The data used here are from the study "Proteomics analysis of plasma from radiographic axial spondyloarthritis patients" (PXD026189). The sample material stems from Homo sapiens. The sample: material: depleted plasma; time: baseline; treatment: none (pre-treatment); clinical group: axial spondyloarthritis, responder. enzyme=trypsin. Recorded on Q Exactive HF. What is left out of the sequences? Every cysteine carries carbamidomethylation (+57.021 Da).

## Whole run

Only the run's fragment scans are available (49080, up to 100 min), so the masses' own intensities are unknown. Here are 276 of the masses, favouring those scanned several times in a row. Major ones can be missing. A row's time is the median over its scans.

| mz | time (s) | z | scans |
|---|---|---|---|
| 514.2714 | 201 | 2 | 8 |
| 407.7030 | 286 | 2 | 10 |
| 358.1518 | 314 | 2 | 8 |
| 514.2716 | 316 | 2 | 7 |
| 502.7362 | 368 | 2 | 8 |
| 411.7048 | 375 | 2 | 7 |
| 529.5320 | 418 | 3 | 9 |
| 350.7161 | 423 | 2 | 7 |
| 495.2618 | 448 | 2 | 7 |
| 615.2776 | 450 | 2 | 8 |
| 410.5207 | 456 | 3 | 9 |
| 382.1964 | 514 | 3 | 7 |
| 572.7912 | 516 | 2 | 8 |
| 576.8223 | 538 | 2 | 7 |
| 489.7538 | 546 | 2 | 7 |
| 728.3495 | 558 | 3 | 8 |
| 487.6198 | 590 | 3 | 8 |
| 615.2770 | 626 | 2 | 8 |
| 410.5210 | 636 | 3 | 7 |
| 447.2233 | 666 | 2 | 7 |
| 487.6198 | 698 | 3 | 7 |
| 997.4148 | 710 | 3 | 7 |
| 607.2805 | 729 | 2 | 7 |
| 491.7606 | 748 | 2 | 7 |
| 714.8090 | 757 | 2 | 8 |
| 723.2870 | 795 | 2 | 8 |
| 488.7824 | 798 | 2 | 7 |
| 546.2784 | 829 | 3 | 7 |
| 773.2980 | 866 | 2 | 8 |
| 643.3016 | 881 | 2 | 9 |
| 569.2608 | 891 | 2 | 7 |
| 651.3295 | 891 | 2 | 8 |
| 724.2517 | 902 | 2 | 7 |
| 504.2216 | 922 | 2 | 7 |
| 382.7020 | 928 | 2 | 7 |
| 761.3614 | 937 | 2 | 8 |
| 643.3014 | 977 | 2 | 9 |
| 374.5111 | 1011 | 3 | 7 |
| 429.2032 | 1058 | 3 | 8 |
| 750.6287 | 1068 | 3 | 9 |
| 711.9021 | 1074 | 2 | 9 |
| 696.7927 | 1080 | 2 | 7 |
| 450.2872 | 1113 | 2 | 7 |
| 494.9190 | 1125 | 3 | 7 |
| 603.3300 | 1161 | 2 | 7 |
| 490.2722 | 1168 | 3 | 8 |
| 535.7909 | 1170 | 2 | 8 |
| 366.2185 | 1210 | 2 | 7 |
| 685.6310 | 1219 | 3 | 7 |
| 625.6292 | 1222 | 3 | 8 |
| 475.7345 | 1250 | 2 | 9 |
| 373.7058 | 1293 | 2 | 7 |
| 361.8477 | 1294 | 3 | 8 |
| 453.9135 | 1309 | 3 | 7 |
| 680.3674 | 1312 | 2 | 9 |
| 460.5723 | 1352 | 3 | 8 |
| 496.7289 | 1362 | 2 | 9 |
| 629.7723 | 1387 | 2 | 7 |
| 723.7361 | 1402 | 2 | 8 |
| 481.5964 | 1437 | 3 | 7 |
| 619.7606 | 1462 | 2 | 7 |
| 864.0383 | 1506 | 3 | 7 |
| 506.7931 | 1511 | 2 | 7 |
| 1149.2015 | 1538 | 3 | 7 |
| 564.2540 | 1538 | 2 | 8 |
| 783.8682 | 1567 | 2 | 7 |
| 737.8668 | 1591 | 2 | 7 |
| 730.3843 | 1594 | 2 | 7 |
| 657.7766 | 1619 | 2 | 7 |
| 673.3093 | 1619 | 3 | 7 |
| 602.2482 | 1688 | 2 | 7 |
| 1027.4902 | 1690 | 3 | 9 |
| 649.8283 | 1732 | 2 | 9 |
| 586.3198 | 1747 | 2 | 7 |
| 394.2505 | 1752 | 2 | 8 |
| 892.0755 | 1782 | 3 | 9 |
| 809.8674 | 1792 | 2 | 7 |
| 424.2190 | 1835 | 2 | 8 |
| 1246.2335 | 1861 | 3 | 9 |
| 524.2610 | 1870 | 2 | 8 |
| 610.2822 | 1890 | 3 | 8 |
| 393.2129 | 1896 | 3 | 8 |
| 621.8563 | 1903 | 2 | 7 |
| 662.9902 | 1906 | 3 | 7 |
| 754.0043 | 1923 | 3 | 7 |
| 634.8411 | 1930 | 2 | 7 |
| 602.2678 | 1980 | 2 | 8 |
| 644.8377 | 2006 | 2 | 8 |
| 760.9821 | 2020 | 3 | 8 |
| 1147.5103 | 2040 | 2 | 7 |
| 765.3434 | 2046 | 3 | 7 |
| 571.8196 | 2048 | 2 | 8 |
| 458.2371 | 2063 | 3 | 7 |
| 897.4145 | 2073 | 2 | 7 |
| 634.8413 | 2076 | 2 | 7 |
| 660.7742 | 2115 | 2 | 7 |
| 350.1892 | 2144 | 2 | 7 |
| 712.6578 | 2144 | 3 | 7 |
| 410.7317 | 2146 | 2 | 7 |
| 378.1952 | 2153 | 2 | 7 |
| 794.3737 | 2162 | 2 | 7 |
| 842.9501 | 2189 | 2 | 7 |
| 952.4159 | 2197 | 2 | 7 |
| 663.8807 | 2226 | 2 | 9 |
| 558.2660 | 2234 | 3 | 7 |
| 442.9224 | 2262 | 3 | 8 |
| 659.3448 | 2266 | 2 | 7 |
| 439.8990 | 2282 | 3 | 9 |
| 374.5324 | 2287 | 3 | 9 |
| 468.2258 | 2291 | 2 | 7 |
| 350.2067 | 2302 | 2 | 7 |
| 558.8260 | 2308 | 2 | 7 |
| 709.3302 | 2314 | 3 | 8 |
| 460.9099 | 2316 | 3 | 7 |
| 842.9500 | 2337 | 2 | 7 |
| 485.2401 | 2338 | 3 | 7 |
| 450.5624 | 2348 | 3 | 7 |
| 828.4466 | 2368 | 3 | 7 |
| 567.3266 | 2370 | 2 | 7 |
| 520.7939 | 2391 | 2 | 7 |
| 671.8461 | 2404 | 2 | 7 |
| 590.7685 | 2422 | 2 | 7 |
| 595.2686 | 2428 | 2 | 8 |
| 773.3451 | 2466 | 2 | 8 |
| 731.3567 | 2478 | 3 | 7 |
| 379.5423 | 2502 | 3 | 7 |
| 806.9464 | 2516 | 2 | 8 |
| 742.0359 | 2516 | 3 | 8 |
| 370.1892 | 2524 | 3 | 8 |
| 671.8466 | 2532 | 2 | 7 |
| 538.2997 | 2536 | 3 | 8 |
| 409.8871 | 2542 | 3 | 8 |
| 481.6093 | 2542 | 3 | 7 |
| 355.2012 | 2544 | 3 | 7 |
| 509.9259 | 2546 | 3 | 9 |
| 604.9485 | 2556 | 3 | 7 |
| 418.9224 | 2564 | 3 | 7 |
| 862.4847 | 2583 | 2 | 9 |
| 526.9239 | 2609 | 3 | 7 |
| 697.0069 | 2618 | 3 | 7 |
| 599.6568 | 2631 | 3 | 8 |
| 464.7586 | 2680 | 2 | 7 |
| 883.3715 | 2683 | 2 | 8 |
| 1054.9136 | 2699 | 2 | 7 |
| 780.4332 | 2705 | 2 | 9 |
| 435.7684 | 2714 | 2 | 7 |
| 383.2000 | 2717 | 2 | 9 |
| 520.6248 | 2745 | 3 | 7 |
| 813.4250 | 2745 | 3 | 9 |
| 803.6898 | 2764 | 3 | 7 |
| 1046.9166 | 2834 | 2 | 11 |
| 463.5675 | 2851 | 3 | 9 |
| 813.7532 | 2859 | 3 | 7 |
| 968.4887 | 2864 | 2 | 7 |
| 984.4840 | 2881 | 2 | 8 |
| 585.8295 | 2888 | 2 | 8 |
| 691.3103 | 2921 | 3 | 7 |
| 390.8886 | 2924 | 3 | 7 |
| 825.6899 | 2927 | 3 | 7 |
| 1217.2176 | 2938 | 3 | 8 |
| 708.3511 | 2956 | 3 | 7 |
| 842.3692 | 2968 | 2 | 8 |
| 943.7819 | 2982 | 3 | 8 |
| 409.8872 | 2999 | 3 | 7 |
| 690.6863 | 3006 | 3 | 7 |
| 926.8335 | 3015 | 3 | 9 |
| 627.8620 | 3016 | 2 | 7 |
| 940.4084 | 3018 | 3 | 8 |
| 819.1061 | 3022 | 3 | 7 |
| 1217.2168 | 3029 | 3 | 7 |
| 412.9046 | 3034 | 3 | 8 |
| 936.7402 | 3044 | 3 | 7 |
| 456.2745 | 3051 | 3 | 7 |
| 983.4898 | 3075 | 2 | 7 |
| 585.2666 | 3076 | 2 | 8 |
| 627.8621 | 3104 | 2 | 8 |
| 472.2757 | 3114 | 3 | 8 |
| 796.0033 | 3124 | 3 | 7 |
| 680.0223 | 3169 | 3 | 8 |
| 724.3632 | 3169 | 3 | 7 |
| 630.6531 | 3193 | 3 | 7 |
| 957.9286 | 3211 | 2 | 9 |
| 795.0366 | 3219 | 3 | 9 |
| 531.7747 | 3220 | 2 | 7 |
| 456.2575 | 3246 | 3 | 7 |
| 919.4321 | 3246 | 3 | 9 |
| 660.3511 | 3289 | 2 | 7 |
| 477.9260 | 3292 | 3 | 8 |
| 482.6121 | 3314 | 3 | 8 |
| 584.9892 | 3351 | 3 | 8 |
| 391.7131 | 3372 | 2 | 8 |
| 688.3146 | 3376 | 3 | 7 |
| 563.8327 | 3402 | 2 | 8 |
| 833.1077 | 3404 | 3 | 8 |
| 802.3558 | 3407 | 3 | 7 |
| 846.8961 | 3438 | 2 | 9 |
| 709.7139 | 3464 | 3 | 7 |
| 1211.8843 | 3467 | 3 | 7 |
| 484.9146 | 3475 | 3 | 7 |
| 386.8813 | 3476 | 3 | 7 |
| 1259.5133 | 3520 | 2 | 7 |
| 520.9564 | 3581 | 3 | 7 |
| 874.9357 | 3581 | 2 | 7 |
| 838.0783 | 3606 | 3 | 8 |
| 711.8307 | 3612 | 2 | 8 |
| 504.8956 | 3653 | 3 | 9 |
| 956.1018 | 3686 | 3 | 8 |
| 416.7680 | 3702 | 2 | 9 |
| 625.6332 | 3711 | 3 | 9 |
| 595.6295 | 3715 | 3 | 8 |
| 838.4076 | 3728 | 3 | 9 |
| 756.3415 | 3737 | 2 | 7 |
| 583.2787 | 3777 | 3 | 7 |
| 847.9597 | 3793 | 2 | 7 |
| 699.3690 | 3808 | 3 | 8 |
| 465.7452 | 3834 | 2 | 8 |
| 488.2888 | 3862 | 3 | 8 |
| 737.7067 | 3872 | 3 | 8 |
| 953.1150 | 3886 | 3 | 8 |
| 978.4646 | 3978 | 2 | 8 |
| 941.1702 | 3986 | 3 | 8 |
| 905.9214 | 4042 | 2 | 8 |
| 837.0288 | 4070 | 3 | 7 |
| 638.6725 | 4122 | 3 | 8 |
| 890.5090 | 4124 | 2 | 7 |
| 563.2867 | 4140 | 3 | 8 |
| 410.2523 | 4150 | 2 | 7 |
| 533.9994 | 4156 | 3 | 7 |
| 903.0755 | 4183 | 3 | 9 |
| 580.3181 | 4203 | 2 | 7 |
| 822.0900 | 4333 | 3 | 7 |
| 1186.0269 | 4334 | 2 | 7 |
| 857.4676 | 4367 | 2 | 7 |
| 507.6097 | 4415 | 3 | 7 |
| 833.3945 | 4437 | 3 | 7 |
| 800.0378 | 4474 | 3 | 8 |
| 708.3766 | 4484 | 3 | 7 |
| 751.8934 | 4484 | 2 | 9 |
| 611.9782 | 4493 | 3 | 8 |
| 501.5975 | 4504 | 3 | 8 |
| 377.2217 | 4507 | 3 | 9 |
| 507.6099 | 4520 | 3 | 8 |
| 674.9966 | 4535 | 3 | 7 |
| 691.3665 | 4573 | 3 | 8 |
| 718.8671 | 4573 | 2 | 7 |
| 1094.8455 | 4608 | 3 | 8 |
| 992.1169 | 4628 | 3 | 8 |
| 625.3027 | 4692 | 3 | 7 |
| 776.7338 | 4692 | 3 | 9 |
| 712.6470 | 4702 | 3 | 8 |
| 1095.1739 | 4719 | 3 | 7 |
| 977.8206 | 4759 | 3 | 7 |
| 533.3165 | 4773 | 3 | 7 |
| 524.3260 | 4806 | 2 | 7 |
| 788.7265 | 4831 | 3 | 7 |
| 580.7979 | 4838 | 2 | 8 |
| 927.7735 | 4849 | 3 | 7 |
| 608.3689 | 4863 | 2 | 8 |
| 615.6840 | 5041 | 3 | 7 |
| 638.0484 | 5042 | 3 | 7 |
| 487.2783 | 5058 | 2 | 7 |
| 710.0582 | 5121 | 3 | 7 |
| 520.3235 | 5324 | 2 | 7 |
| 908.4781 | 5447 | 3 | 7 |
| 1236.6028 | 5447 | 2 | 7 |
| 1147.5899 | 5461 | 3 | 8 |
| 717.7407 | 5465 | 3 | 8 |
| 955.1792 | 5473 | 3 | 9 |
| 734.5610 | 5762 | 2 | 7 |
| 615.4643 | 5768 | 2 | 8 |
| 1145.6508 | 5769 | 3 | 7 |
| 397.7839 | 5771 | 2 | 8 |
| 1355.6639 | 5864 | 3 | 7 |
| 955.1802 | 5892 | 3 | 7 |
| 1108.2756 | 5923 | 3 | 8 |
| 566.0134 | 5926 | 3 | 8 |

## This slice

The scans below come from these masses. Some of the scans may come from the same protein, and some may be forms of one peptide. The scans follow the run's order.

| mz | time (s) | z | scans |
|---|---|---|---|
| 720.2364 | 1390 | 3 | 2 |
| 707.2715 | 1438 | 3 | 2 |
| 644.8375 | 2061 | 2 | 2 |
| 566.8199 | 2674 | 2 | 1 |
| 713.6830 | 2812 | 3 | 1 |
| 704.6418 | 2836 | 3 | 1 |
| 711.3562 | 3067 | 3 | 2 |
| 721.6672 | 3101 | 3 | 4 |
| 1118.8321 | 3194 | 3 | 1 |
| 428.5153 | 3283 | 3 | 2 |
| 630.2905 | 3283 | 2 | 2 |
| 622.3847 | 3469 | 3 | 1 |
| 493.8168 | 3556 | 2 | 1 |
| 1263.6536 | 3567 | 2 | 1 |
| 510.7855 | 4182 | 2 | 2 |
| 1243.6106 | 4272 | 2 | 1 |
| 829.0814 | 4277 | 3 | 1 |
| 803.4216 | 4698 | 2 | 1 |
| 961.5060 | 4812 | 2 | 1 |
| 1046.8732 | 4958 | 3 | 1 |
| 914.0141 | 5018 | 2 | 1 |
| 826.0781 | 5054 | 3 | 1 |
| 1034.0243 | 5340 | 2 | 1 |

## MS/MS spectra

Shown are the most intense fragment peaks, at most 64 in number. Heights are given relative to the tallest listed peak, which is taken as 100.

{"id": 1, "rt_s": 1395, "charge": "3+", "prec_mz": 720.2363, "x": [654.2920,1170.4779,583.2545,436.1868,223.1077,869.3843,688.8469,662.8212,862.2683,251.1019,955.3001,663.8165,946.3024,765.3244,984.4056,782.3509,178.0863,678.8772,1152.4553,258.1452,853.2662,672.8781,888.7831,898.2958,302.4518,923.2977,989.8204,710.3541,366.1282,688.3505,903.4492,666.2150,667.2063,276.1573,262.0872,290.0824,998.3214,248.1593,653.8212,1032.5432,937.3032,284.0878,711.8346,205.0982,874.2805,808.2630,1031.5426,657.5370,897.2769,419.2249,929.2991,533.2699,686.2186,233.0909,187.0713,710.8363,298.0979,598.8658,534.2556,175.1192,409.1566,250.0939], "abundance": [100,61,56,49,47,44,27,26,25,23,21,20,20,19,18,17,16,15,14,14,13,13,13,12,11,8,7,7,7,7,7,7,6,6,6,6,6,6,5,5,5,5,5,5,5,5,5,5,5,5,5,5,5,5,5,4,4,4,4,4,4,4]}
ID: YSDASDCHGEDSQAFCEK and an iron(III) ion in place of three protons (+52.911 Da), position not fixed by the fragments (fairly confident)
From: Alpha-2-macroglobulin (A2M, P01023)
Assigned peaks:
| m/z | ion |
|---|---|
| 654.2920 | y5 |
| 1170.4779 | y10 |
| 583.2545 | y4 |
| 436.1868 | y3 |
| 223.1077 | a2 |
| 869.3843 | y7 |
| 862.2683 | b15(2+) |
| 251.1019 | b2 |
| 946.3024 | y16-NH3(2+) |
| 765.3244 | y6-NH3 |
| 984.4056 | y8 |
| 782.3509 | y6 |
| 1152.4553 | y10-H2O |
| 258.1452 | y2-H2O |
| 853.2662 | b15-H2O(2+) |
| 888.7831 | y15-NH3(2+) |
| 989.8204 | y17-NH3(2+) |
| 366.1282 | b3 |
| 276.1573 | y2 |
| 262.0872 | int CE-CO |
| 290.0824 | int CE |
| 998.3214 | y17(2+) |
| 897.2769 | y15(2+) |
| 233.0909 | b2-H2O |
| 187.0713 | int DA |
| 298.0979 | int CH |

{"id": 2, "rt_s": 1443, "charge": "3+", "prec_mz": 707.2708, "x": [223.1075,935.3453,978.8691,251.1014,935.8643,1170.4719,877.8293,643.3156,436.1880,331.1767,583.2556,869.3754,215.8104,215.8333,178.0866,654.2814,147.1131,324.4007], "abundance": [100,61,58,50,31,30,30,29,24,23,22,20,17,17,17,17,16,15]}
ID: no reliable match

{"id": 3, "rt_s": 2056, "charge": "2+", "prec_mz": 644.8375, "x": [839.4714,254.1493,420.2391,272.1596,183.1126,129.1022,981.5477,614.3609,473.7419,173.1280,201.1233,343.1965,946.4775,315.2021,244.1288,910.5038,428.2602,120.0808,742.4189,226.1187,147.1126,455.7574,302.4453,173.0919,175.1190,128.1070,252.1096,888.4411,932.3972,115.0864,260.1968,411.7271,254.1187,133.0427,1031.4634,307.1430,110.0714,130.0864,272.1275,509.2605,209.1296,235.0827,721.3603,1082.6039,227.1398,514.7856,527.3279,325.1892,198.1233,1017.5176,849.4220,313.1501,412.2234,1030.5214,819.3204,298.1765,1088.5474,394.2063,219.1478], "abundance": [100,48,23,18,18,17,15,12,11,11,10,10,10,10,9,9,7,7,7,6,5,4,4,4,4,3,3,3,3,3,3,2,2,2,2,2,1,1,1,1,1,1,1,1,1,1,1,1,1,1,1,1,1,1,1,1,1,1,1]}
ID: none found

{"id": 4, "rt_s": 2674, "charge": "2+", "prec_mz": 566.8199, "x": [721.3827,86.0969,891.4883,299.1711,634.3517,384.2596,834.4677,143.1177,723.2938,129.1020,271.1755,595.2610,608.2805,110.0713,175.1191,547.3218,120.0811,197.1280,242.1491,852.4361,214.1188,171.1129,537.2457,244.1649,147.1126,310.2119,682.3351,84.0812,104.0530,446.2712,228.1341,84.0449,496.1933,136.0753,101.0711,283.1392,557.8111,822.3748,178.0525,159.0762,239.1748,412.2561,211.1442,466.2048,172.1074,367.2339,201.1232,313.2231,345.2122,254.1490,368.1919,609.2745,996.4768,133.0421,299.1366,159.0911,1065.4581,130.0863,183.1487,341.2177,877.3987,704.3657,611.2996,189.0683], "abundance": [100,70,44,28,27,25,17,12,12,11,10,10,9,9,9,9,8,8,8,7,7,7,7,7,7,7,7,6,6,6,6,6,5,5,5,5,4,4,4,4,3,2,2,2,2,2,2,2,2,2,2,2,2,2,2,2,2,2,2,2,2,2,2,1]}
ID: AGLGISSTASLR (confident)
From: Alpha-2-macroglobulin (A2M, P01023) (or a close relative)
Assigned peaks:
| m/z | ion |
|---|---|
| 721.3827 | y7 |
| 86.0969 | imm. L/I |
| 891.4883 | y9 |
| 299.1711 | b4 |
| 634.3517 | y6 |
| 384.2596 | a5 |
| 834.4677 | y8 |
| 143.1177 | int GL-CO |
| 271.1755 | y2-NH3 |
| 175.1191 | y1 |
| 547.3218 | y5 |
| 242.1491 | b3 |
| 171.1129 | int GL |
| 446.2712 | y4 |
| 228.1341 | int GLG |
| 101.0711 | a2 |
| 557.8111 | p-H2O(2+) |
| 159.0762 | int AS |
| 412.2561 | b5 |
| 201.1232 | int IS |
| 341.2177 | int GLGI |

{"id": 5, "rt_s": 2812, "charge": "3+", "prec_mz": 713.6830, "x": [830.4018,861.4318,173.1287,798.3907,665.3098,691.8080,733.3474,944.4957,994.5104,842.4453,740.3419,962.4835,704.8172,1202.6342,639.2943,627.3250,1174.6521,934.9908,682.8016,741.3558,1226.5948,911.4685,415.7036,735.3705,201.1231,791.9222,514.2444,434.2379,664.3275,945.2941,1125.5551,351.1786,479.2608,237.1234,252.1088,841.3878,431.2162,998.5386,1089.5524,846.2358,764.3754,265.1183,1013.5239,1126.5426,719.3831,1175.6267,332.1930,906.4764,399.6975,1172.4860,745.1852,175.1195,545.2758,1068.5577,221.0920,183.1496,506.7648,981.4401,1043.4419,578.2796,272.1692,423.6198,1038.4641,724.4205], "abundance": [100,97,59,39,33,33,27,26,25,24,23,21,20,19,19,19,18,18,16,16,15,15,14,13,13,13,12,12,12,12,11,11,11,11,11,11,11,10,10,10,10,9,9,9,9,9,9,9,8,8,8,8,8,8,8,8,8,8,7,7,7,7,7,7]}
ID: HNVYIN[Deamidated]GITYTPVSSTNEK picked at isotope +1 (leaning)
From: Alpha-2-macroglobulin (A2M, P01023), if the peptide is right
Assigned peaks:
| m/z | ion |
|---|---|
| 861.4318 | y8 |
| 665.3098 | y6 |
| 962.4835 | y9 |
| 627.3250 | b5 |
| 1226.5948 | y11 |
| 514.2444 | b4 |
| 1125.5551 | y10 |
| 351.1786 | b3 |
| 237.1234 | y4-H2O(2+) |
| 252.1088 | b2 |
| 431.2162 | y8(2+) |
| 764.3754 | y7 |
| 1013.5239 | b9 |
| 578.2796 | y5 |

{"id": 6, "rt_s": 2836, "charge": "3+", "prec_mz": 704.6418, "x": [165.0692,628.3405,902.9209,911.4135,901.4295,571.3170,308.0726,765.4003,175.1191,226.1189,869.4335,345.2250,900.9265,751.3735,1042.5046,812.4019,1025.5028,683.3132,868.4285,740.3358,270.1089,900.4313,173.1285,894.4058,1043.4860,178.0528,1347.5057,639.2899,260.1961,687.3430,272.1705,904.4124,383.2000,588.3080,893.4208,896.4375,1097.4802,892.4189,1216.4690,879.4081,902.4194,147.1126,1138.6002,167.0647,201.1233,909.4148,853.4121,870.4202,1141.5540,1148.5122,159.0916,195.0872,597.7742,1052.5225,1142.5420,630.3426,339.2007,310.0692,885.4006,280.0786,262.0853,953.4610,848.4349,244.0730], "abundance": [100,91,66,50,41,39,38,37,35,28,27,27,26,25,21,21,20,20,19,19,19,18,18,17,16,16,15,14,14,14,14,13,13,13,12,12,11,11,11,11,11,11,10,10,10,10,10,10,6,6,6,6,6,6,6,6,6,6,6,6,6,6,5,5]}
ID: M[Oxidation]CPQLQQYEMHGPEGLR and a sodium ion in place of a proton (+21.982 Da), position not fixed by the fragments (tentative)
From: Alpha-2-macroglobulin (A2M, P01023), if the peptide is right
Assigned peaks:
| m/z | ion |
|---|---|
| 628.3405 | y6 |
| 902.9209 | y15(2+) |
| 571.3170 | y5 |
| 308.0726 | b2 |
| 765.4003 | y7 |
| 175.1191 | y1 |
| 345.2250 | y3 |
| 894.4058 | y15-NH3(2+) |
| 1347.5057 | b10 |
| 383.2000 | y7(2+) |
| 896.4375 | y8 |
| 1216.4690 | b9 |
| 879.4081 | y8-NH3 |
| 339.2007 | int PQL |
| 280.0786 | a2 |
| 244.0730 | b2-CH4SO |

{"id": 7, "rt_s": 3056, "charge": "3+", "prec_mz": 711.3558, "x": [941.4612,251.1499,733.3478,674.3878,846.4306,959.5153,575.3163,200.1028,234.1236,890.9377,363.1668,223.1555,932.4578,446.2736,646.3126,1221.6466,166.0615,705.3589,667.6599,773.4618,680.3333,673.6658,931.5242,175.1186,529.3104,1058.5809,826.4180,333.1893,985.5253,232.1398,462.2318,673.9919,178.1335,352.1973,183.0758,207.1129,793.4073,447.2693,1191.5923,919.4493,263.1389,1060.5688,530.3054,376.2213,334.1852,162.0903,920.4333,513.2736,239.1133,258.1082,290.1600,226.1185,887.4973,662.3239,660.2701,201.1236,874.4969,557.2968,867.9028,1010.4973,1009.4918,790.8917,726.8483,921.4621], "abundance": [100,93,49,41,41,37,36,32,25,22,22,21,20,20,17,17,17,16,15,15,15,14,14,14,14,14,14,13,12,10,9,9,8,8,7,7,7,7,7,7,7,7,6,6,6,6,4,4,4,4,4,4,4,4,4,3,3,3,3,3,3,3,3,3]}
ID: LHTEAQIQEEGTVVELTGR with a sodium ion in place of a proton (+21.982 Da) (unlocalised) (fairly confident)
From: Alpha-2-macroglobulin (A2M, P01023)
Assigned peaks:
| m/z | ion |
|---|---|
| 941.4612 | y17(2+) |
| 251.1499 | b2 |
| 674.3878 | y6 |
| 575.3163 | y5 |
| 200.1028 | int AQ |
| 890.9377 | y16(2+) |
| 223.1555 | a2 |
| 932.4578 | y17-H2O(2+) |
| 446.2736 | y4 |
| 705.3589 | p-H2O(3+) |
| 773.4618 | y7 |
| 680.3333 | b6 |
| 673.6658 | y18(3+) |
| 931.5242 | y9 |
| 175.1186 | y1 |
| 826.4180 | y15(2+) |
| 333.1893 | y3 |
| 232.1398 | y2 |
| 352.1973 | b3 |
| 793.4073 | b7 |
| 1060.5688 | y10 |
| 334.1852 | b3-H2O |
| 239.1133 | int HT |
| 662.3239 | b6-H2O |
| 201.1236 | int TV |
| 874.4969 | y8 |
| 557.2968 | y5-H2O |
| 790.8917 | y14(2+) |
| 921.4621 | b8 |

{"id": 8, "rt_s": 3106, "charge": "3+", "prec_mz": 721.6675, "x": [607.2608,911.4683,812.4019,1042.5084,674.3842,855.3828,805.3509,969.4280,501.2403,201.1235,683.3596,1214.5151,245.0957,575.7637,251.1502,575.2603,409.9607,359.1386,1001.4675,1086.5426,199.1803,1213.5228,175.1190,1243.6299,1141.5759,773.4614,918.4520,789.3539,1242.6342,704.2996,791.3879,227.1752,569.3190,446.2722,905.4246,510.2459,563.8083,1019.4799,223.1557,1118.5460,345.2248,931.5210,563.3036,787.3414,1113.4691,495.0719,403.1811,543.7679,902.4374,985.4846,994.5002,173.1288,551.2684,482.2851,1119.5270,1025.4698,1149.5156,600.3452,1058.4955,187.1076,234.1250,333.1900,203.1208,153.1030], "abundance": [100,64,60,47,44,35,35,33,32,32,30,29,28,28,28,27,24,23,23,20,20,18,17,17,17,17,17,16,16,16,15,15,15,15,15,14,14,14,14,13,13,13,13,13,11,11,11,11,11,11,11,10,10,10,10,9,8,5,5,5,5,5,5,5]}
ID: LHTEAQIQEEGTVVELTGR plus an iron(III) ion in place of three protons (+52.911 Da), site not determined (tentative)
From: Alpha-2-macroglobulin (A2M, P01023), if the peptide is right
Assigned peaks:
| m/z | ion |
|---|---|
| 674.3842 | y6 |
| 251.1502 | b2 |
| 175.1190 | y1 |
| 446.2722 | y4 |
| 223.1557 | a2 |
| 931.5210 | y9 |
| 1113.4691 | y10 |
| 333.1900 | y3 |

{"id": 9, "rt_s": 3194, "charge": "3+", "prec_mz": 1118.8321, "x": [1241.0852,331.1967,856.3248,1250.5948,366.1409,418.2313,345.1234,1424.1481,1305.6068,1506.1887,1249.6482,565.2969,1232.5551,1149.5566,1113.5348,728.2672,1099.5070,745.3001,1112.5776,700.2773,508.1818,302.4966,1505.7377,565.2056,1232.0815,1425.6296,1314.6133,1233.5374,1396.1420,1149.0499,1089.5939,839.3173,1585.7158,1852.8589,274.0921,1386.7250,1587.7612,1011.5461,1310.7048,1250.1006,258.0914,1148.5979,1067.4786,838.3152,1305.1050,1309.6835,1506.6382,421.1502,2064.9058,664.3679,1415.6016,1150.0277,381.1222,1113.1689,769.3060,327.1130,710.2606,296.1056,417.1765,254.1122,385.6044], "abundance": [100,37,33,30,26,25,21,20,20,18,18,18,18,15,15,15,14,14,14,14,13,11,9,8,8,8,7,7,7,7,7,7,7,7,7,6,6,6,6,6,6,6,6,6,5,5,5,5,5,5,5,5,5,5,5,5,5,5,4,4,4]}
ID: SPCYGYQW[Oxidation]VSEEHEEAHHTAYLVFSPSK (fairly confident)
From: Alpha-2-macroglobulin (A2M, P01023)
Assigned peaks:
| m/z | ion |
|---|---|
| 1241.0852 | y21-H2O(2+) |
| 331.1967 | y3 |
| 856.3248 | b7 |
| 418.2313 | y4 |
| 345.1234 | b3 |
| 1424.1481 | y24(2+) |
| 1305.6068 | y22-NH3(2+) |
| 1249.6482 | y11 |
| 565.2969 | y5 |
| 1149.5566 | y20(2+) isotope |
| 728.2672 | b6 |
| 1099.5070 | y19(2+) |
| 1112.5776 | y10 |
| 700.2773 | a6 |
| 508.1818 | b4 |
| 565.2056 | b5 |
| 1149.0499 | y20(2+) |
| 839.3173 | b7-NH3 |
| 1585.7158 | y26(2+) |
| 1386.7250 | y12 |
| 1011.5461 | y9 |
| 1250.1006 | y21(2+) |
| 258.0914 | int PC |
| 838.3152 | b7-H2O |
| 1305.1050 | y22-H2O(2+) |
| 421.1502 | int PCY |
| 664.3679 | y6 |
| 381.1222 | int CYG |
| 1113.1689 | p-NH3(3+) |
| 327.1130 | b3-H2O |
| 710.2606 | b6-H2O |

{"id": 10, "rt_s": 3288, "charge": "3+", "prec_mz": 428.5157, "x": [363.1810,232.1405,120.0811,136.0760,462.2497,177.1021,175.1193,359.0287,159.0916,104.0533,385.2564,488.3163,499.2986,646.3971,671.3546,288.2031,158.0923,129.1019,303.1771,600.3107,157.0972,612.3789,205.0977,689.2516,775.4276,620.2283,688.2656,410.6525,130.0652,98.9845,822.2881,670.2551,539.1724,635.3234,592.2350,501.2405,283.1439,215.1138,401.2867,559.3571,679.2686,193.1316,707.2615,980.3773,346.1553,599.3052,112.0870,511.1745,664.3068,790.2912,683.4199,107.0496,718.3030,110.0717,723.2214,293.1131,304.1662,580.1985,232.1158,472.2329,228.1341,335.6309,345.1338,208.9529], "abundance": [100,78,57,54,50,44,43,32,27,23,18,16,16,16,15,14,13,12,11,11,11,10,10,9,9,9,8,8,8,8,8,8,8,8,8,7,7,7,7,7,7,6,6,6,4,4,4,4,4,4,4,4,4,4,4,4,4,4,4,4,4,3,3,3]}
ID: VGFYESDVMGR plus an aluminium ion in place of three protons (+23.958 Da), site not determined (fairly confident)
From: Alpha-2-macroglobulin (A2M, P01023)
Assigned peaks:
| m/z | ion |
|---|---|
| 363.1810 | y3 |
| 232.1405 | y2 |
| 120.0811 | imm. F |
| 136.0760 | imm. Y |
| 462.2497 | y4 |
| 177.1021 | int GF-CO |
| 175.1193 | y1 |
| 104.0533 | imm. M |
| 158.0923 | y1-NH3 |
| 129.1019 | a2 |
| 157.0972 | b2 |
| 205.0977 | int GF |
| 689.2516 | b6-H2O |
| 620.2283 | b5 |
| 822.2881 | b7 |
| 592.2350 | a5 |
| 215.1138 | y2-NH3 |
| 679.2686 | a6 |
| 707.2615 | b6 |
| 980.3773 | y8 |
| 346.1553 | y3-NH3 |
| 112.0870 | imm. R-NH3 |
| 664.3068 | y6 |
| 304.1662 | b3 |

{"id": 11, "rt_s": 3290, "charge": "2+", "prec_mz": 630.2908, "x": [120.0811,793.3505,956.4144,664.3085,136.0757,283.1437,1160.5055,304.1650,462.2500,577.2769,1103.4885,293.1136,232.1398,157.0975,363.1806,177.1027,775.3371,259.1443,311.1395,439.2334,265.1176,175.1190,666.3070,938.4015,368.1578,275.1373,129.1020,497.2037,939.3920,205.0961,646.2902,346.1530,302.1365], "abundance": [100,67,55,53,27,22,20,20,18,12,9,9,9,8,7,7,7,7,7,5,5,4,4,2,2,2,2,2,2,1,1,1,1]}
Relative to scan 10, this peptide measures about 23.96 Da lighter. Shared peaks include scan 10's b2, b3, y1, y2, y3, y4 and y6. Shifted by that mass: that scan's y8 to 956.4144.
ID: VGFYESDVMGR (confident)
From: Alpha-2-macroglobulin (A2M, P01023)
Assigned peaks:
| m/z | ion |
|---|---|
| 120.0811 | imm. F |
| 793.3505 | y7 |
| 956.4144 | y8 |
| 664.3085 | y6 |
| 136.0757 | imm. Y |
| 283.1437 | int FY-CO |
| 1160.5055 | y10 |
| 304.1650 | b3 |
| 462.2500 | y4 |
| 577.2769 | y5 |
| 1103.4885 | y9 |
| 293.1136 | int YE |
| 232.1398 | y2 |
| 157.0975 | b2 |
| 363.1806 | y3 |
| 177.1027 | int GF-CO |
| 775.3371 | y7-H2O |
| 311.1395 | int FY |
| 265.1176 | int YE-CO |
| 175.1190 | y1 |
| 938.4015 | y8-H2O |
| 368.1578 | int GFY |
| 129.1020 | a2 |
| 497.2037 | int GFYE |
| 939.3920 | y8-NH3 |
| 205.0961 | int GF |
| 346.1530 | y3-NH3 |
| 302.1365 | int SDV |

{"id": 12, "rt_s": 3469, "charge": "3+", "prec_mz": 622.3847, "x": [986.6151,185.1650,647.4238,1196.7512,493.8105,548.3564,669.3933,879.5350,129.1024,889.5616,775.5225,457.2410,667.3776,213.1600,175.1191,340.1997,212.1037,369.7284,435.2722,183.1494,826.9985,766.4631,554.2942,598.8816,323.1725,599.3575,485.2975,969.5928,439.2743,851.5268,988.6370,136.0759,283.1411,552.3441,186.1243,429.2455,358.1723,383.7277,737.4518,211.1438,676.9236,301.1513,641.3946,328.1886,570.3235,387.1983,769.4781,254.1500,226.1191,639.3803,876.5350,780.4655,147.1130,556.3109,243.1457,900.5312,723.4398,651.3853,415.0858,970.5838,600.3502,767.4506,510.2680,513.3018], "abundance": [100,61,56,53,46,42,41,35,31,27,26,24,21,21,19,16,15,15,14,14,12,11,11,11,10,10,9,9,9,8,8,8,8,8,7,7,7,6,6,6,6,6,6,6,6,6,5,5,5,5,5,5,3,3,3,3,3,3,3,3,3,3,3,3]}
ID: LVDGKGVPIPNKVIFIR (confident)
From: Alpha-2-macroglobulin (A2M, P01023)
Assigned peaks:
| m/z | ion |
|---|---|
| 986.6151 | y8 |
| 185.1650 | a2 |
| 647.4238 | y5 |
| 1196.7512 | y10 |
| 493.8105 | y8(2+) |
| 548.3564 | y4 |
| 669.3933 | b7 |
| 879.5350 | b9 |
| 889.5616 | y7 |
| 775.5225 | y6 |
| 213.1600 | b2 |
| 175.1191 | y1 |
| 340.1997 | int PNK |
| 212.1037 | int PN |
| 435.2722 | y3 |
| 183.1494 | int PI-CO |
| 826.9985 | y15(2+) |
| 598.8816 | y10(2+) |
| 485.2975 | y8-NH3(2+) |
| 969.5928 | y8-NH3 |
| 186.1243 | int GK |
| 358.1723 | int DGKG |
| 383.7277 | b8(2+) |
| 211.1438 | int PI |
| 676.9236 | y12(2+) |
| 301.1513 | int DGK |
| 641.3946 | a7 |
| 328.1886 | b3 |
| 570.3235 | b6 |
| 769.4781 | y14(2+) |
| 254.1500 | int GVP |
| 876.5350 | y16(2+) |
| 780.4655 | b15-H2O(2+) |
| 243.1457 | int NK |
| 651.3853 | b7-H2O |
| 513.3018 | b5 |

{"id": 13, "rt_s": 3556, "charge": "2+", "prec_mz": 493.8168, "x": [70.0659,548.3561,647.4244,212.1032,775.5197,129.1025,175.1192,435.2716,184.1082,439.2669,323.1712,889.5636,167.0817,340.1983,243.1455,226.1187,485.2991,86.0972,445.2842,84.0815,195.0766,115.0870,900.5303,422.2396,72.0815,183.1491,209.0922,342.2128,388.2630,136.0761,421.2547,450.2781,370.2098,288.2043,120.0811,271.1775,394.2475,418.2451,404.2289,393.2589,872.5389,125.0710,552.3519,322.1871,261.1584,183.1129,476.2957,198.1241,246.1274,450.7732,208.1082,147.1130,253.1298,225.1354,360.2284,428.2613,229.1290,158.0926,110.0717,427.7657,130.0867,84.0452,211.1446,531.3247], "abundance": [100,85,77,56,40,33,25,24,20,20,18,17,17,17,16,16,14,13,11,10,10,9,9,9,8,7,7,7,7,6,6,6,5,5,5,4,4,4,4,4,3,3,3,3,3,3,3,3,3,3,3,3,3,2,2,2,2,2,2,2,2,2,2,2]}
Against scan 12, the neutral mass is about 878.51 Da lighter. The peaks in common include scan 12's y1, y3, y4, y5, y6 and y7.
ID: PNKVIFIR (fairly confident)
From: Alpha-2-macroglobulin (A2M, P01023)
Assigned peaks:
| m/z | ion |
|---|---|
| 70.0659 | imm. P |
| 548.3561 | y4 |
| 647.4244 | y5 |
| 212.1032 | b2 |
| 775.5197 | y6 |
| 175.1192 | y1 |
| 435.2716 | y3 |
| 184.1082 | a2 |
| 439.2669 | b4 |
| 323.1712 | b3-NH3 |
| 889.5636 | y7 |
| 340.1983 | b3 |
| 243.1455 | int NK |
| 485.2991 | p-NH3(2+) |
| 86.0972 | imm. L/I |
| 445.2842 | y7(2+) |
| 84.0815 | imm. K-NH3 |
| 195.0766 | b2-NH3 |
| 422.2396 | b4-NH3 |
| 72.0815 | imm. V |
| 342.2128 | int NKV |
| 388.2630 | y6(2+) |
| 421.2547 | b4-H2O |
| 288.2043 | y2 |
| 120.0811 | imm. F |
| 271.1775 | y2-NH3 |
| 418.2451 | y3-NH3 |
| 872.5389 | y7-NH3 |
| 552.3519 | b5 |
| 322.1871 | b3-H2O |
| 261.1584 | int IF |
| 360.2284 | int VIF |
| 158.0926 | y1-NH3 |
| 531.3247 | y4-NH3 |

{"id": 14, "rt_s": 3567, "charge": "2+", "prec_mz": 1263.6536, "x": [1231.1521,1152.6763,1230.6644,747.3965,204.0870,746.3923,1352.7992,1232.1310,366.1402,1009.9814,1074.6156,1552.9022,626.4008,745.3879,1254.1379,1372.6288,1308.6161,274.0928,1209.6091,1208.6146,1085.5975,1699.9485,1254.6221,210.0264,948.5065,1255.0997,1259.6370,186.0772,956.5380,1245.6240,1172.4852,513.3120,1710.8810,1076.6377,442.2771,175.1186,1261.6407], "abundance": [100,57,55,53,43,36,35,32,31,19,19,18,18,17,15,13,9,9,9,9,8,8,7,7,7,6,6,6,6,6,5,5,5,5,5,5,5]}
ID: QEDMKGHFSISIPVKSDIAPVAR picked at isotope +1 (tentative); Q[Deamidated]EDMKGHFSISIPVKSDIAPVAR (tentative)
The extra dalton could be deamidation or an isotope peak.
From: Alpha-2-macroglobulin (A2M, P01023)
Assigned peaks, assuming the first:
| m/z | ion |
|---|---|
| 1152.6763 | y11 |
| 1352.7992 | y13 |
| 1552.9022 | y15 |
| 626.4008 | y6 |
| 1254.1379 | p-H2O(2+) |
| 1699.9485 | y16 |
| 956.5380 | y9 |
| 513.3120 | y5 |
| 442.2771 | y4 |
| 175.1186 | y1 |

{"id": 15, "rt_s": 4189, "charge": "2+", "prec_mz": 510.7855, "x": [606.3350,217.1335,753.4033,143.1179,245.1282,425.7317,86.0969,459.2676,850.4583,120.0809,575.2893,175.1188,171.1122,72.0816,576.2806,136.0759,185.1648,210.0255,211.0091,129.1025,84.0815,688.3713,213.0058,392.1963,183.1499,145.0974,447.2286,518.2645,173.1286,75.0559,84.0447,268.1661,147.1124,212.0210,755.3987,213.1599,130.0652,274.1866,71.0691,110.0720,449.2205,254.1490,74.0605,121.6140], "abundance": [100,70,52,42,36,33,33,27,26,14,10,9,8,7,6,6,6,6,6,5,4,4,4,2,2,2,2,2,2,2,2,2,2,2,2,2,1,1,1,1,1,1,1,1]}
ID: GIPFFGQVR (confident)
From: Alpha-2-macroglobulin (A2M, P01023)
Assigned peaks:
| m/z | ion |
|---|---|
| 606.3350 | y5 |
| 217.1335 | int PF-CO |
| 753.4033 | y6 |
| 143.1179 | a2 |
| 245.1282 | int PF |
| 425.7317 | y7(2+) |
| 86.0969 | imm. L/I |
| 459.2676 | y4 |
| 850.4583 | y7 |
| 120.0809 | imm. F |
| 175.1188 | y1 |
| 171.1122 | b2 |
| 72.0816 | imm. V |
| 392.1963 | int PFF |
| 84.0447 | imm. Q-NH3 |
| 268.1661 | b3 |
| 274.1866 | y2 |
| 449.2205 | int PFFG |

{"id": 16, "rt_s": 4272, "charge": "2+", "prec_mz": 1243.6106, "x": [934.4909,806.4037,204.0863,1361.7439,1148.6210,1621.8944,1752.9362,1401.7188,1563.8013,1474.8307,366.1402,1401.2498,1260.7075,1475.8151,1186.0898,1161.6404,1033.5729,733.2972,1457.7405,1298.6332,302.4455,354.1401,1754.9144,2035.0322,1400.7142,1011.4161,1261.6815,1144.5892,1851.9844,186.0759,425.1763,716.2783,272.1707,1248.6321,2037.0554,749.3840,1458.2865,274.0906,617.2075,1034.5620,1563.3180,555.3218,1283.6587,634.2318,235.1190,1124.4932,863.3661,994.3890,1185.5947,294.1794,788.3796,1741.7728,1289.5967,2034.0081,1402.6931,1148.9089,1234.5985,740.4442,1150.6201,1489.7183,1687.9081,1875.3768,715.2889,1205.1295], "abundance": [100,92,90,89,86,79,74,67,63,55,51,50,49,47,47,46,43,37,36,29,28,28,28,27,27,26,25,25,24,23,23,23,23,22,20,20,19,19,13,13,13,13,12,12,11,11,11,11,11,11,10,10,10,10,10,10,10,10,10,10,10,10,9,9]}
ID: SSSNEEVMFLTVQVKGPTQEFK picked at isotope +1 (fairly confident)
From: Alpha-2-macroglobulin (A2M, P01023)
Assigned peaks:
| m/z | ion |
|---|---|
| 934.4909 | y8 |
| 806.4037 | y7 |
| 1361.7439 | y12 |
| 1621.8944 | y14 |
| 1752.9362 | y15 |
| 1474.8307 | y13 |
| 1260.7075 | y11 |
| 1161.6404 | y10 |
| 1033.5729 | y9 |
| 733.2972 | b7 |
| 1011.4161 | b9 |
| 1144.5892 | y10-NH3 |
| 1851.9844 | y16 |
| 716.2783 | b7-NH3 |
| 749.3840 | y6 |
| 617.2075 | b6-NH3 |
| 634.2318 | b6 |
| 1124.4932 | b10 |
| 994.3890 | b9-NH3 |
| 294.1794 | y2 |
| 788.3796 | y7-H2O |
| 1234.5985 | p-NH3(2+) |
| 715.2889 | b7-H2O |

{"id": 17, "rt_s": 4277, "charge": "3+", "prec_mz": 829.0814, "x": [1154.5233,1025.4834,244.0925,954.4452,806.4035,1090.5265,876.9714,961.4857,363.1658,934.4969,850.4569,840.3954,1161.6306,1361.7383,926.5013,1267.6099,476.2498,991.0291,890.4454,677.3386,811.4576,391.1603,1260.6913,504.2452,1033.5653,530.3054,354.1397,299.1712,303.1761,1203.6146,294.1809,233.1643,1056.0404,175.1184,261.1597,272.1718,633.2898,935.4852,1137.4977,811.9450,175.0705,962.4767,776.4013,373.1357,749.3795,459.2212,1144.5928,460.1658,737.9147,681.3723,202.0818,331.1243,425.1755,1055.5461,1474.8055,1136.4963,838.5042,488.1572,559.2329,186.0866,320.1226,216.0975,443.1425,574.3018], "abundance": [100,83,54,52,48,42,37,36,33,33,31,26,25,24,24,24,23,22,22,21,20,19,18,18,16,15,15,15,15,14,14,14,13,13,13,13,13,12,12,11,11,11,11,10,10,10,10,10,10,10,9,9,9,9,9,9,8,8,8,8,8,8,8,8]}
ID: SSSNEEVMFLTVQVKGPTQEFK (confident)
From: Alpha-2-macroglobulin (A2M, P01023)
Assigned peaks:
| m/z | ion |
|---|---|
| 244.0925 | b3-H2O |
| 806.4035 | y7 |
| 876.9714 | y15(2+) |
| 934.4969 | y8 |
| 1161.6306 | y10 |
| 1361.7383 | y12 |
| 926.5013 | y16(2+) |
| 991.0291 | y17(2+) |
| 811.4576 | y14(2+) |
| 1260.6913 | y11 |
| 1033.5653 | y9 |
| 294.1809 | y2 |
| 1056.0404 | y18(2+) isotope |
| 175.0705 | b2 |
| 373.1357 | int NEE |
| 749.3795 | y6 |
| 1144.5928 | y10-NH3 |
| 460.1658 | int SNEE |
| 737.9147 | y13(2+) |
| 681.3723 | y12(2+) |
| 331.1243 | int SNE |
| 1055.5461 | y18(2+) |
| 488.1572 | b5-NH3 |

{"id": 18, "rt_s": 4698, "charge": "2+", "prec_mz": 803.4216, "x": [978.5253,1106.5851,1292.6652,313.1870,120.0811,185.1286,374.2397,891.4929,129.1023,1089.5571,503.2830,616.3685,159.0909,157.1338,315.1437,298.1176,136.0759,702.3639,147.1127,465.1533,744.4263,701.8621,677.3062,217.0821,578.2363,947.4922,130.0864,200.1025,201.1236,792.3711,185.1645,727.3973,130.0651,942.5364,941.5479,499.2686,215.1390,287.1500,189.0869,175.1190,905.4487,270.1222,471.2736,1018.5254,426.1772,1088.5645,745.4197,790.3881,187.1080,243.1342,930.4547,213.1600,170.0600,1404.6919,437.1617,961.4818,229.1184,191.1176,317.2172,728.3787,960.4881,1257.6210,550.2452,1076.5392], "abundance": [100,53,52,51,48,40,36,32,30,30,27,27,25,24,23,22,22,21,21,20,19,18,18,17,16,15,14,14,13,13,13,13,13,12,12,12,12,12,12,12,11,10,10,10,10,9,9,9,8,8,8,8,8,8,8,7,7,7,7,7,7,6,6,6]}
ID: IAQWQSFQLEGGLK picked at isotope +1 (fairly confident)
From: Alpha-2-macroglobulin (A2M, P01023)
Assigned peaks:
| m/z | ion |
|---|---|
| 978.5253 | y9 |
| 1106.5851 | y10 |
| 1292.6652 | y11 |
| 313.1870 | b3 |
| 120.0811 | imm. F |
| 185.1286 | b2 |
| 374.2397 | y4 |
| 891.4929 | y8 |
| 129.1023 | y1-H2O |
| 1089.5571 | y10-NH3 |
| 503.2830 | y5 |
| 616.3685 | y6 |
| 159.0909 | imm. W |
| 157.1338 | a2 |
| 315.1437 | int QW |
| 702.3639 | y12-H2O(2+) isotope |
| 147.1127 | y1 |
| 744.4263 | y7 |
| 701.8621 | y12-H2O(2+) |
| 130.0864 | y1-NH3 |
| 200.1025 | int AQ |
| 727.3973 | y7-NH3 |
| 499.2686 | b4 |
| 215.1390 | int LE-CO |
| 287.1500 | int QW-CO |
| 471.2736 | a4 |
| 1088.5645 | y10-H2O |
| 243.1342 | int LE |
| 317.2172 | y3 |

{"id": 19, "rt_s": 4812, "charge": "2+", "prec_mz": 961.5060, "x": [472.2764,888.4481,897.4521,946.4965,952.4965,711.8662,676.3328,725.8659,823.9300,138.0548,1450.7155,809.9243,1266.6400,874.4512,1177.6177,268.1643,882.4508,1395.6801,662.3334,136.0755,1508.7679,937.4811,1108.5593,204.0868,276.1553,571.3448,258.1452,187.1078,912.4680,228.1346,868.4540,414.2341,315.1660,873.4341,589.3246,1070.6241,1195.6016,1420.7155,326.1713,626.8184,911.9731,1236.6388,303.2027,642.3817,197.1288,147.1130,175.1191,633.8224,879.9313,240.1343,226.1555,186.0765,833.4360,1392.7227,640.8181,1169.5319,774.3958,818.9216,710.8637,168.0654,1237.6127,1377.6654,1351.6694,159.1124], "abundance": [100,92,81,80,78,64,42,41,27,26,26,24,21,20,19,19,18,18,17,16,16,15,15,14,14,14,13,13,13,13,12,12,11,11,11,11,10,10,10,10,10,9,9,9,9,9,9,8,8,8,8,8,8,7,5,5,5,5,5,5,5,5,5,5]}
ID: no confident match

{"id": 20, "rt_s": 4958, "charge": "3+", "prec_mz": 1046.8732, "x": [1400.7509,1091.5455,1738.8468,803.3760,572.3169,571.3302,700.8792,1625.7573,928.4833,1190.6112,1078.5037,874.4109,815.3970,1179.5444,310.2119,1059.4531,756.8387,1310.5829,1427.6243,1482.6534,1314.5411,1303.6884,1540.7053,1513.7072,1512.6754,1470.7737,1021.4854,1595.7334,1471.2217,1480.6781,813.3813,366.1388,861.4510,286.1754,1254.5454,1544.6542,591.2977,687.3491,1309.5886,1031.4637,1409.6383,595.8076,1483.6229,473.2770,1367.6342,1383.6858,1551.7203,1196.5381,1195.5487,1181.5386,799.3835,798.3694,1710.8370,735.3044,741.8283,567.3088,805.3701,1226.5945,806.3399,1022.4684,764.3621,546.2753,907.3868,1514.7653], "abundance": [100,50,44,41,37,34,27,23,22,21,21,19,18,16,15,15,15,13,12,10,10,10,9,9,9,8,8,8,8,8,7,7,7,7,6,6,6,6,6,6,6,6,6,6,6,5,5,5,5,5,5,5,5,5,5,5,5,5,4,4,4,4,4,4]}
ID: VVSMDENFHPLNELIPLVYIQDPKGN[Deamidated]R (leaning)
From: Alpha-2-macroglobulin (A2M, P01023), if the peptide is right
Assigned peaks:
| m/z | ion |
|---|---|
| 1400.7509 | y12 |
| 1091.5455 | y9 |
| 1738.8468 | b15 |
| 572.3169 | y5 |
| 700.8792 | y12(2+) |
| 1625.7573 | b14 |
| 928.4833 | y8 |
| 1190.6112 | y10 |
| 815.3970 | y7 |
| 310.2119 | int PLV |
| 1059.4531 | b9 |
| 756.8387 | b13(2+) |
| 1303.6884 | y11 |
| 1512.6754 | b13 |
| 813.3813 | b14(2+) |
| 286.1754 | b3 |
| 1031.4637 | a9 |
| 595.8076 | y10(2+) |
| 473.2770 | int PLVY |
| 798.3694 | y7-NH3 |
| 1710.8370 | a15 |
| 567.3088 | int PLNEL |
| 546.2753 | y9(2+) |

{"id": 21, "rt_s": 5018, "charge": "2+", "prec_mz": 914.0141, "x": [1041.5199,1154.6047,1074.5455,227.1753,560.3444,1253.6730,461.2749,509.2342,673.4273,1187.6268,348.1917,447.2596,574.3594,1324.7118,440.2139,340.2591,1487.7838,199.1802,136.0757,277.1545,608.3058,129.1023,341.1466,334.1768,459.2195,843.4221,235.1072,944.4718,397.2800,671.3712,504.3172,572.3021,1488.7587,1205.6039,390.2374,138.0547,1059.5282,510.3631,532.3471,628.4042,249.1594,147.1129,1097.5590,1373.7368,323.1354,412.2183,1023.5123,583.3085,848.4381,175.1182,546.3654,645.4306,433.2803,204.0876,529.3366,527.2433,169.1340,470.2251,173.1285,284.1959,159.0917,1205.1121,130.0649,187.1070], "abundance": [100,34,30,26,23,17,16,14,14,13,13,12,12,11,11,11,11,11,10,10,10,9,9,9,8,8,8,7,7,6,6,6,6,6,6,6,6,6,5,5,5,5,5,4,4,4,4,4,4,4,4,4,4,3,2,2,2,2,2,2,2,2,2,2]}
ID: LLIYAVLPTGDVIGD[Dehydrated]SAK (tentative); LLIYAVLPTGDVIGDS[Dehydrated]AK (doubtful)
Positional isomers that this scan does not fully resolve.
From: Alpha-2-macroglobulin (A2M, P01023)
Assigned peaks, assuming the first:
| m/z | ion |
|---|---|
| 1041.5199 | y11 |
| 1154.6047 | y12 |
| 227.1753 | b2 |
| 1253.6730 | y13 |
| 461.2749 | int LIYA |
| 673.4273 | b6 |
| 348.1917 | int IYA |
| 447.2596 | int IYAV |
| 574.3594 | b5 |
| 1324.7118 | y14 |
| 340.2591 | b3 |
| 1487.7838 | y15 |
| 199.1802 | a2 |
| 136.0757 | imm. Y |
| 277.1545 | int IY |
| 129.1023 | y1-H2O |
| 334.1768 | int YAV |
| 459.2195 | y5 |
| 843.4221 | y9 |
| 235.1072 | int YA |
| 944.4718 | y10 |
| 671.3712 | y7 |
| 572.3021 | y6 |
| 390.2374 | int LIY |
| 249.1594 | int IY-CO |
| 147.1129 | y1 |
| 1023.5123 | y11-H2O |
| 583.3085 | int PTGDVI |
| 546.3654 | a5 |
| 645.4306 | a6 |
| 470.2251 | int PTGDV |
| 284.1959 | int AVL |

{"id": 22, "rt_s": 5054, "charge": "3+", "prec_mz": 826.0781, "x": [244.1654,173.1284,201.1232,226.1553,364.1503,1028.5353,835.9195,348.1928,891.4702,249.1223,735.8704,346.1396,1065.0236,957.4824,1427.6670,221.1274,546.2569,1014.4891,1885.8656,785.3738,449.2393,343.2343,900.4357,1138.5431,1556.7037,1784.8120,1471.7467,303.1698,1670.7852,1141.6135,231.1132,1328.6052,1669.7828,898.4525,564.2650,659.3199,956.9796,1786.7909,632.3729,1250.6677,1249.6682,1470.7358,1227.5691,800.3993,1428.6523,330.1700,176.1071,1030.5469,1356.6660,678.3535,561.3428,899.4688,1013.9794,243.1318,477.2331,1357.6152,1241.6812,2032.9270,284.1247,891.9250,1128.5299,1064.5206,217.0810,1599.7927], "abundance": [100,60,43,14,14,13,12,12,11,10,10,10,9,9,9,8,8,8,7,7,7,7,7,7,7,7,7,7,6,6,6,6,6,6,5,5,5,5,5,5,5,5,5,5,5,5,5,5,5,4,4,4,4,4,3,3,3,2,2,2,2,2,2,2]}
ID: SLFTDLEAEN[Deamidated]DVLHCVAFAVPK (fairly confident)
From: Alpha-2-macroglobulin (A2M, P01023)
Assigned peaks:
| m/z | ion |
|---|---|
| 244.1654 | y2 |
| 173.1284 | a2 |
| 201.1232 | b2 |
| 226.1553 | y2-H2O |
| 364.1503 | int FTD |
| 1028.5353 | y9 |
| 835.9195 | y15(2+) |
| 348.1928 | b3 |
| 891.4702 | y8 |
| 249.1223 | int FT |
| 735.8704 | y13(2+) |
| 346.1396 | int FTD-H2O |
| 1065.0236 | y19(2+) |
| 957.4824 | y17(2+) isotope |
| 221.1274 | int FT-CO |
| 546.2569 | b5-H2O |
| 1014.4891 | y18(2+) |
| 449.2393 | b4 |
| 343.2343 | y3 |
| 900.4357 | y16(2+) |
| 1138.5431 | y20(2+) |
| 1471.7467 | y13 isotope |
| 1141.6135 | y10 |
| 231.1132 | int FT-H2O |
| 564.2650 | b5 |
| 956.9796 | y17(2+) |
| 632.3729 | y6 |
| 1470.7358 | y13 |
| 800.3993 | y14(2+) |
| 678.3535 | y12(2+) |
| 561.3428 | y5 |
| 243.1318 | int LE |
| 477.2331 | int LFTD |
| 891.9250 | y16-NH3(2+) |
| 217.0810 | int TD |
| 1599.7927 | y14 |

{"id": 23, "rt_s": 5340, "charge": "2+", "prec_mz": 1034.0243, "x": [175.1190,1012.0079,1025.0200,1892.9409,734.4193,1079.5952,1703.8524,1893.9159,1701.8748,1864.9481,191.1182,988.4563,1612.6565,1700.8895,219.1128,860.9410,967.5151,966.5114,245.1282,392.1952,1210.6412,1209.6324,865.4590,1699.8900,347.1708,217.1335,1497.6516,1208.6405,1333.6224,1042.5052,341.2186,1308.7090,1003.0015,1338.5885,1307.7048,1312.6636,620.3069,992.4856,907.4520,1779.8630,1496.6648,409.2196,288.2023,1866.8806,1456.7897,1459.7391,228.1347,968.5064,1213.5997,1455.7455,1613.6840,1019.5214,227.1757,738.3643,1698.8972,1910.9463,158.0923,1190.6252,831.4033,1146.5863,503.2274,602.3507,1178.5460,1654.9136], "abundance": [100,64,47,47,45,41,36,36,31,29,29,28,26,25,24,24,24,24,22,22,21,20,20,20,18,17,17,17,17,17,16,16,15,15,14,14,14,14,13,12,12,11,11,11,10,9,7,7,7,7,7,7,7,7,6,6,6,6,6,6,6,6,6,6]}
ID: AFQPFFVELTMPYSVIR plus a sodium ion in place of a proton (+21.982 Da), site not determined (fairly confident)
From: Alpha-2-macroglobulin (A2M, P01023) (or a close relative)
Assigned peaks:
| m/z | ion |
|---|---|
| 175.1190 | y1 |
| 1025.0200 | p-H2O(2+) |
| 1892.9409 | b16 |
| 734.4193 | y6 |
| 1079.5952 | y9 |
| 1703.8524 | y14-NH3 |
| 191.1182 | a2 |
| 988.4563 | b8 |
| 219.1128 | b2 |
| 860.9410 | y14(2+) |
| 967.5151 | y8 isotope |
| 966.5114 | y8 |
| 245.1282 | int PF |
| 392.1952 | int PFF |
| 865.4590 | y7 |
| 347.1708 | b3 |
| 217.1335 | int PF-CO |
| 1333.6224 | b11 |
| 1312.6636 | y11-NH3 |
| 1779.8630 | b15 |
| 288.2023 | y2 |
| 1459.7391 | y12-NH3 |
| 1213.5997 | y10-NH3 |
| 738.3643 | b6 |
| 158.0923 | y1-NH3 |

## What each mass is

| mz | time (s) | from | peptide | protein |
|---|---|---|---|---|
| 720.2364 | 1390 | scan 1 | YSDASDCHGEDSQAFCEK plus an iron(III) ion in place of three protons (+52.911 Da), site not determined | A2M |
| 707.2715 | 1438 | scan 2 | no label | - |
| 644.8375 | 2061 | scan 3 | no label | - |
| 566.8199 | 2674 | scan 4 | AGLGISSTASLR | A2M (or a close relative) |
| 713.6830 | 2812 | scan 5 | HNVYIN[Deamidated]GITYTPVSSTNEK picked at isotope +1 (uncertain) | A2M, if the peptide is right |
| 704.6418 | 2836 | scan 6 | M[Oxidation]CPQLQQYEMHGPEGLR and a sodium ion in place of a proton (+21.982 Da), position not fixed by the fragments (only a guess) | A2M, if the peptide is right |
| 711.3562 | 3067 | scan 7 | LHTEAQIQEEGTVVELTGR, carrying a sodium ion in place of a proton (+21.982 Da) at an undetermined site | A2M |
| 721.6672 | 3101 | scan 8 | LHTEAQIQEEGTVVELTGR + an iron(III) ion in place of three protons (+52.911 Da) (site open) (only a guess) | A2M, if the peptide is right |
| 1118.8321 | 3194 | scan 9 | SPCYGYQW[Oxidation]VSEEHEEAHHTAYLVFSPSK | A2M |
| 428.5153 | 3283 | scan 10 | VGFYESDVMGR and an aluminium ion in place of three protons (+23.958 Da), position not fixed by the fragments | A2M |
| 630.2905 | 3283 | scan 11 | VGFYESDVMGR | A2M |
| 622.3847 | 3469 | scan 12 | LVDGKGVPIPNKVIFIR | A2M |
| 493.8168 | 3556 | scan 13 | PNKVIFIR | A2M |
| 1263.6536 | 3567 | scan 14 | QEDMKGHFSISIPVKSDIAPVAR picked at isotope +1 (uncertain) | A2M |
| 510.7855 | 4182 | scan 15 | GIPFFGQVR | A2M |
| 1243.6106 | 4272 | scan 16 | SSSNEEVMFLTVQVKGPTQEFK picked at isotope +1 | A2M |
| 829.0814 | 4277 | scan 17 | SSSNEEVMFLTVQVKGPTQEFK | A2M |
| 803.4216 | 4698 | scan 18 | IAQWQSFQLEGGLK picked at isotope +1 | A2M |
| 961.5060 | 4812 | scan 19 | no label | - |
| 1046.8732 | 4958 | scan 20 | VVSMDENFHPLNELIPLVYIQDPKGN[Deamidated]R (uncertain) | A2M, if the peptide is right |
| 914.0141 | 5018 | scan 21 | LLIYAVLPTGDVIGD[Dehydrated]SAK (site uncertain) | A2M |
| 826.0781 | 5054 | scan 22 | SLFTDLEAEN[Deamidated]DVLHCVAFAVPK | A2M |
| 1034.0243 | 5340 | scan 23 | AFQPFFVELTMPYSVIR with a sodium ion in place of a proton (+21.982 Da); the site is not settled | A2M (or a close relative) |

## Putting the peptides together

- Scans 1, 4, 7, 9, 10, 11, 12, 13, 14, 15, 16, 17, 18, 21, 22 and 23: 14 peptides of Alpha-2-macroglobulin (A2M, P01023). These scans cover residues 72-115, 175-188, 272-289, 320-338, 362-387, 429-456, 517-557, 705-715 and 776-804 of its 1474 residues. 2 of the peptides could also come from a close relative. Scans 5, 6, 8 and 20 may belong here too.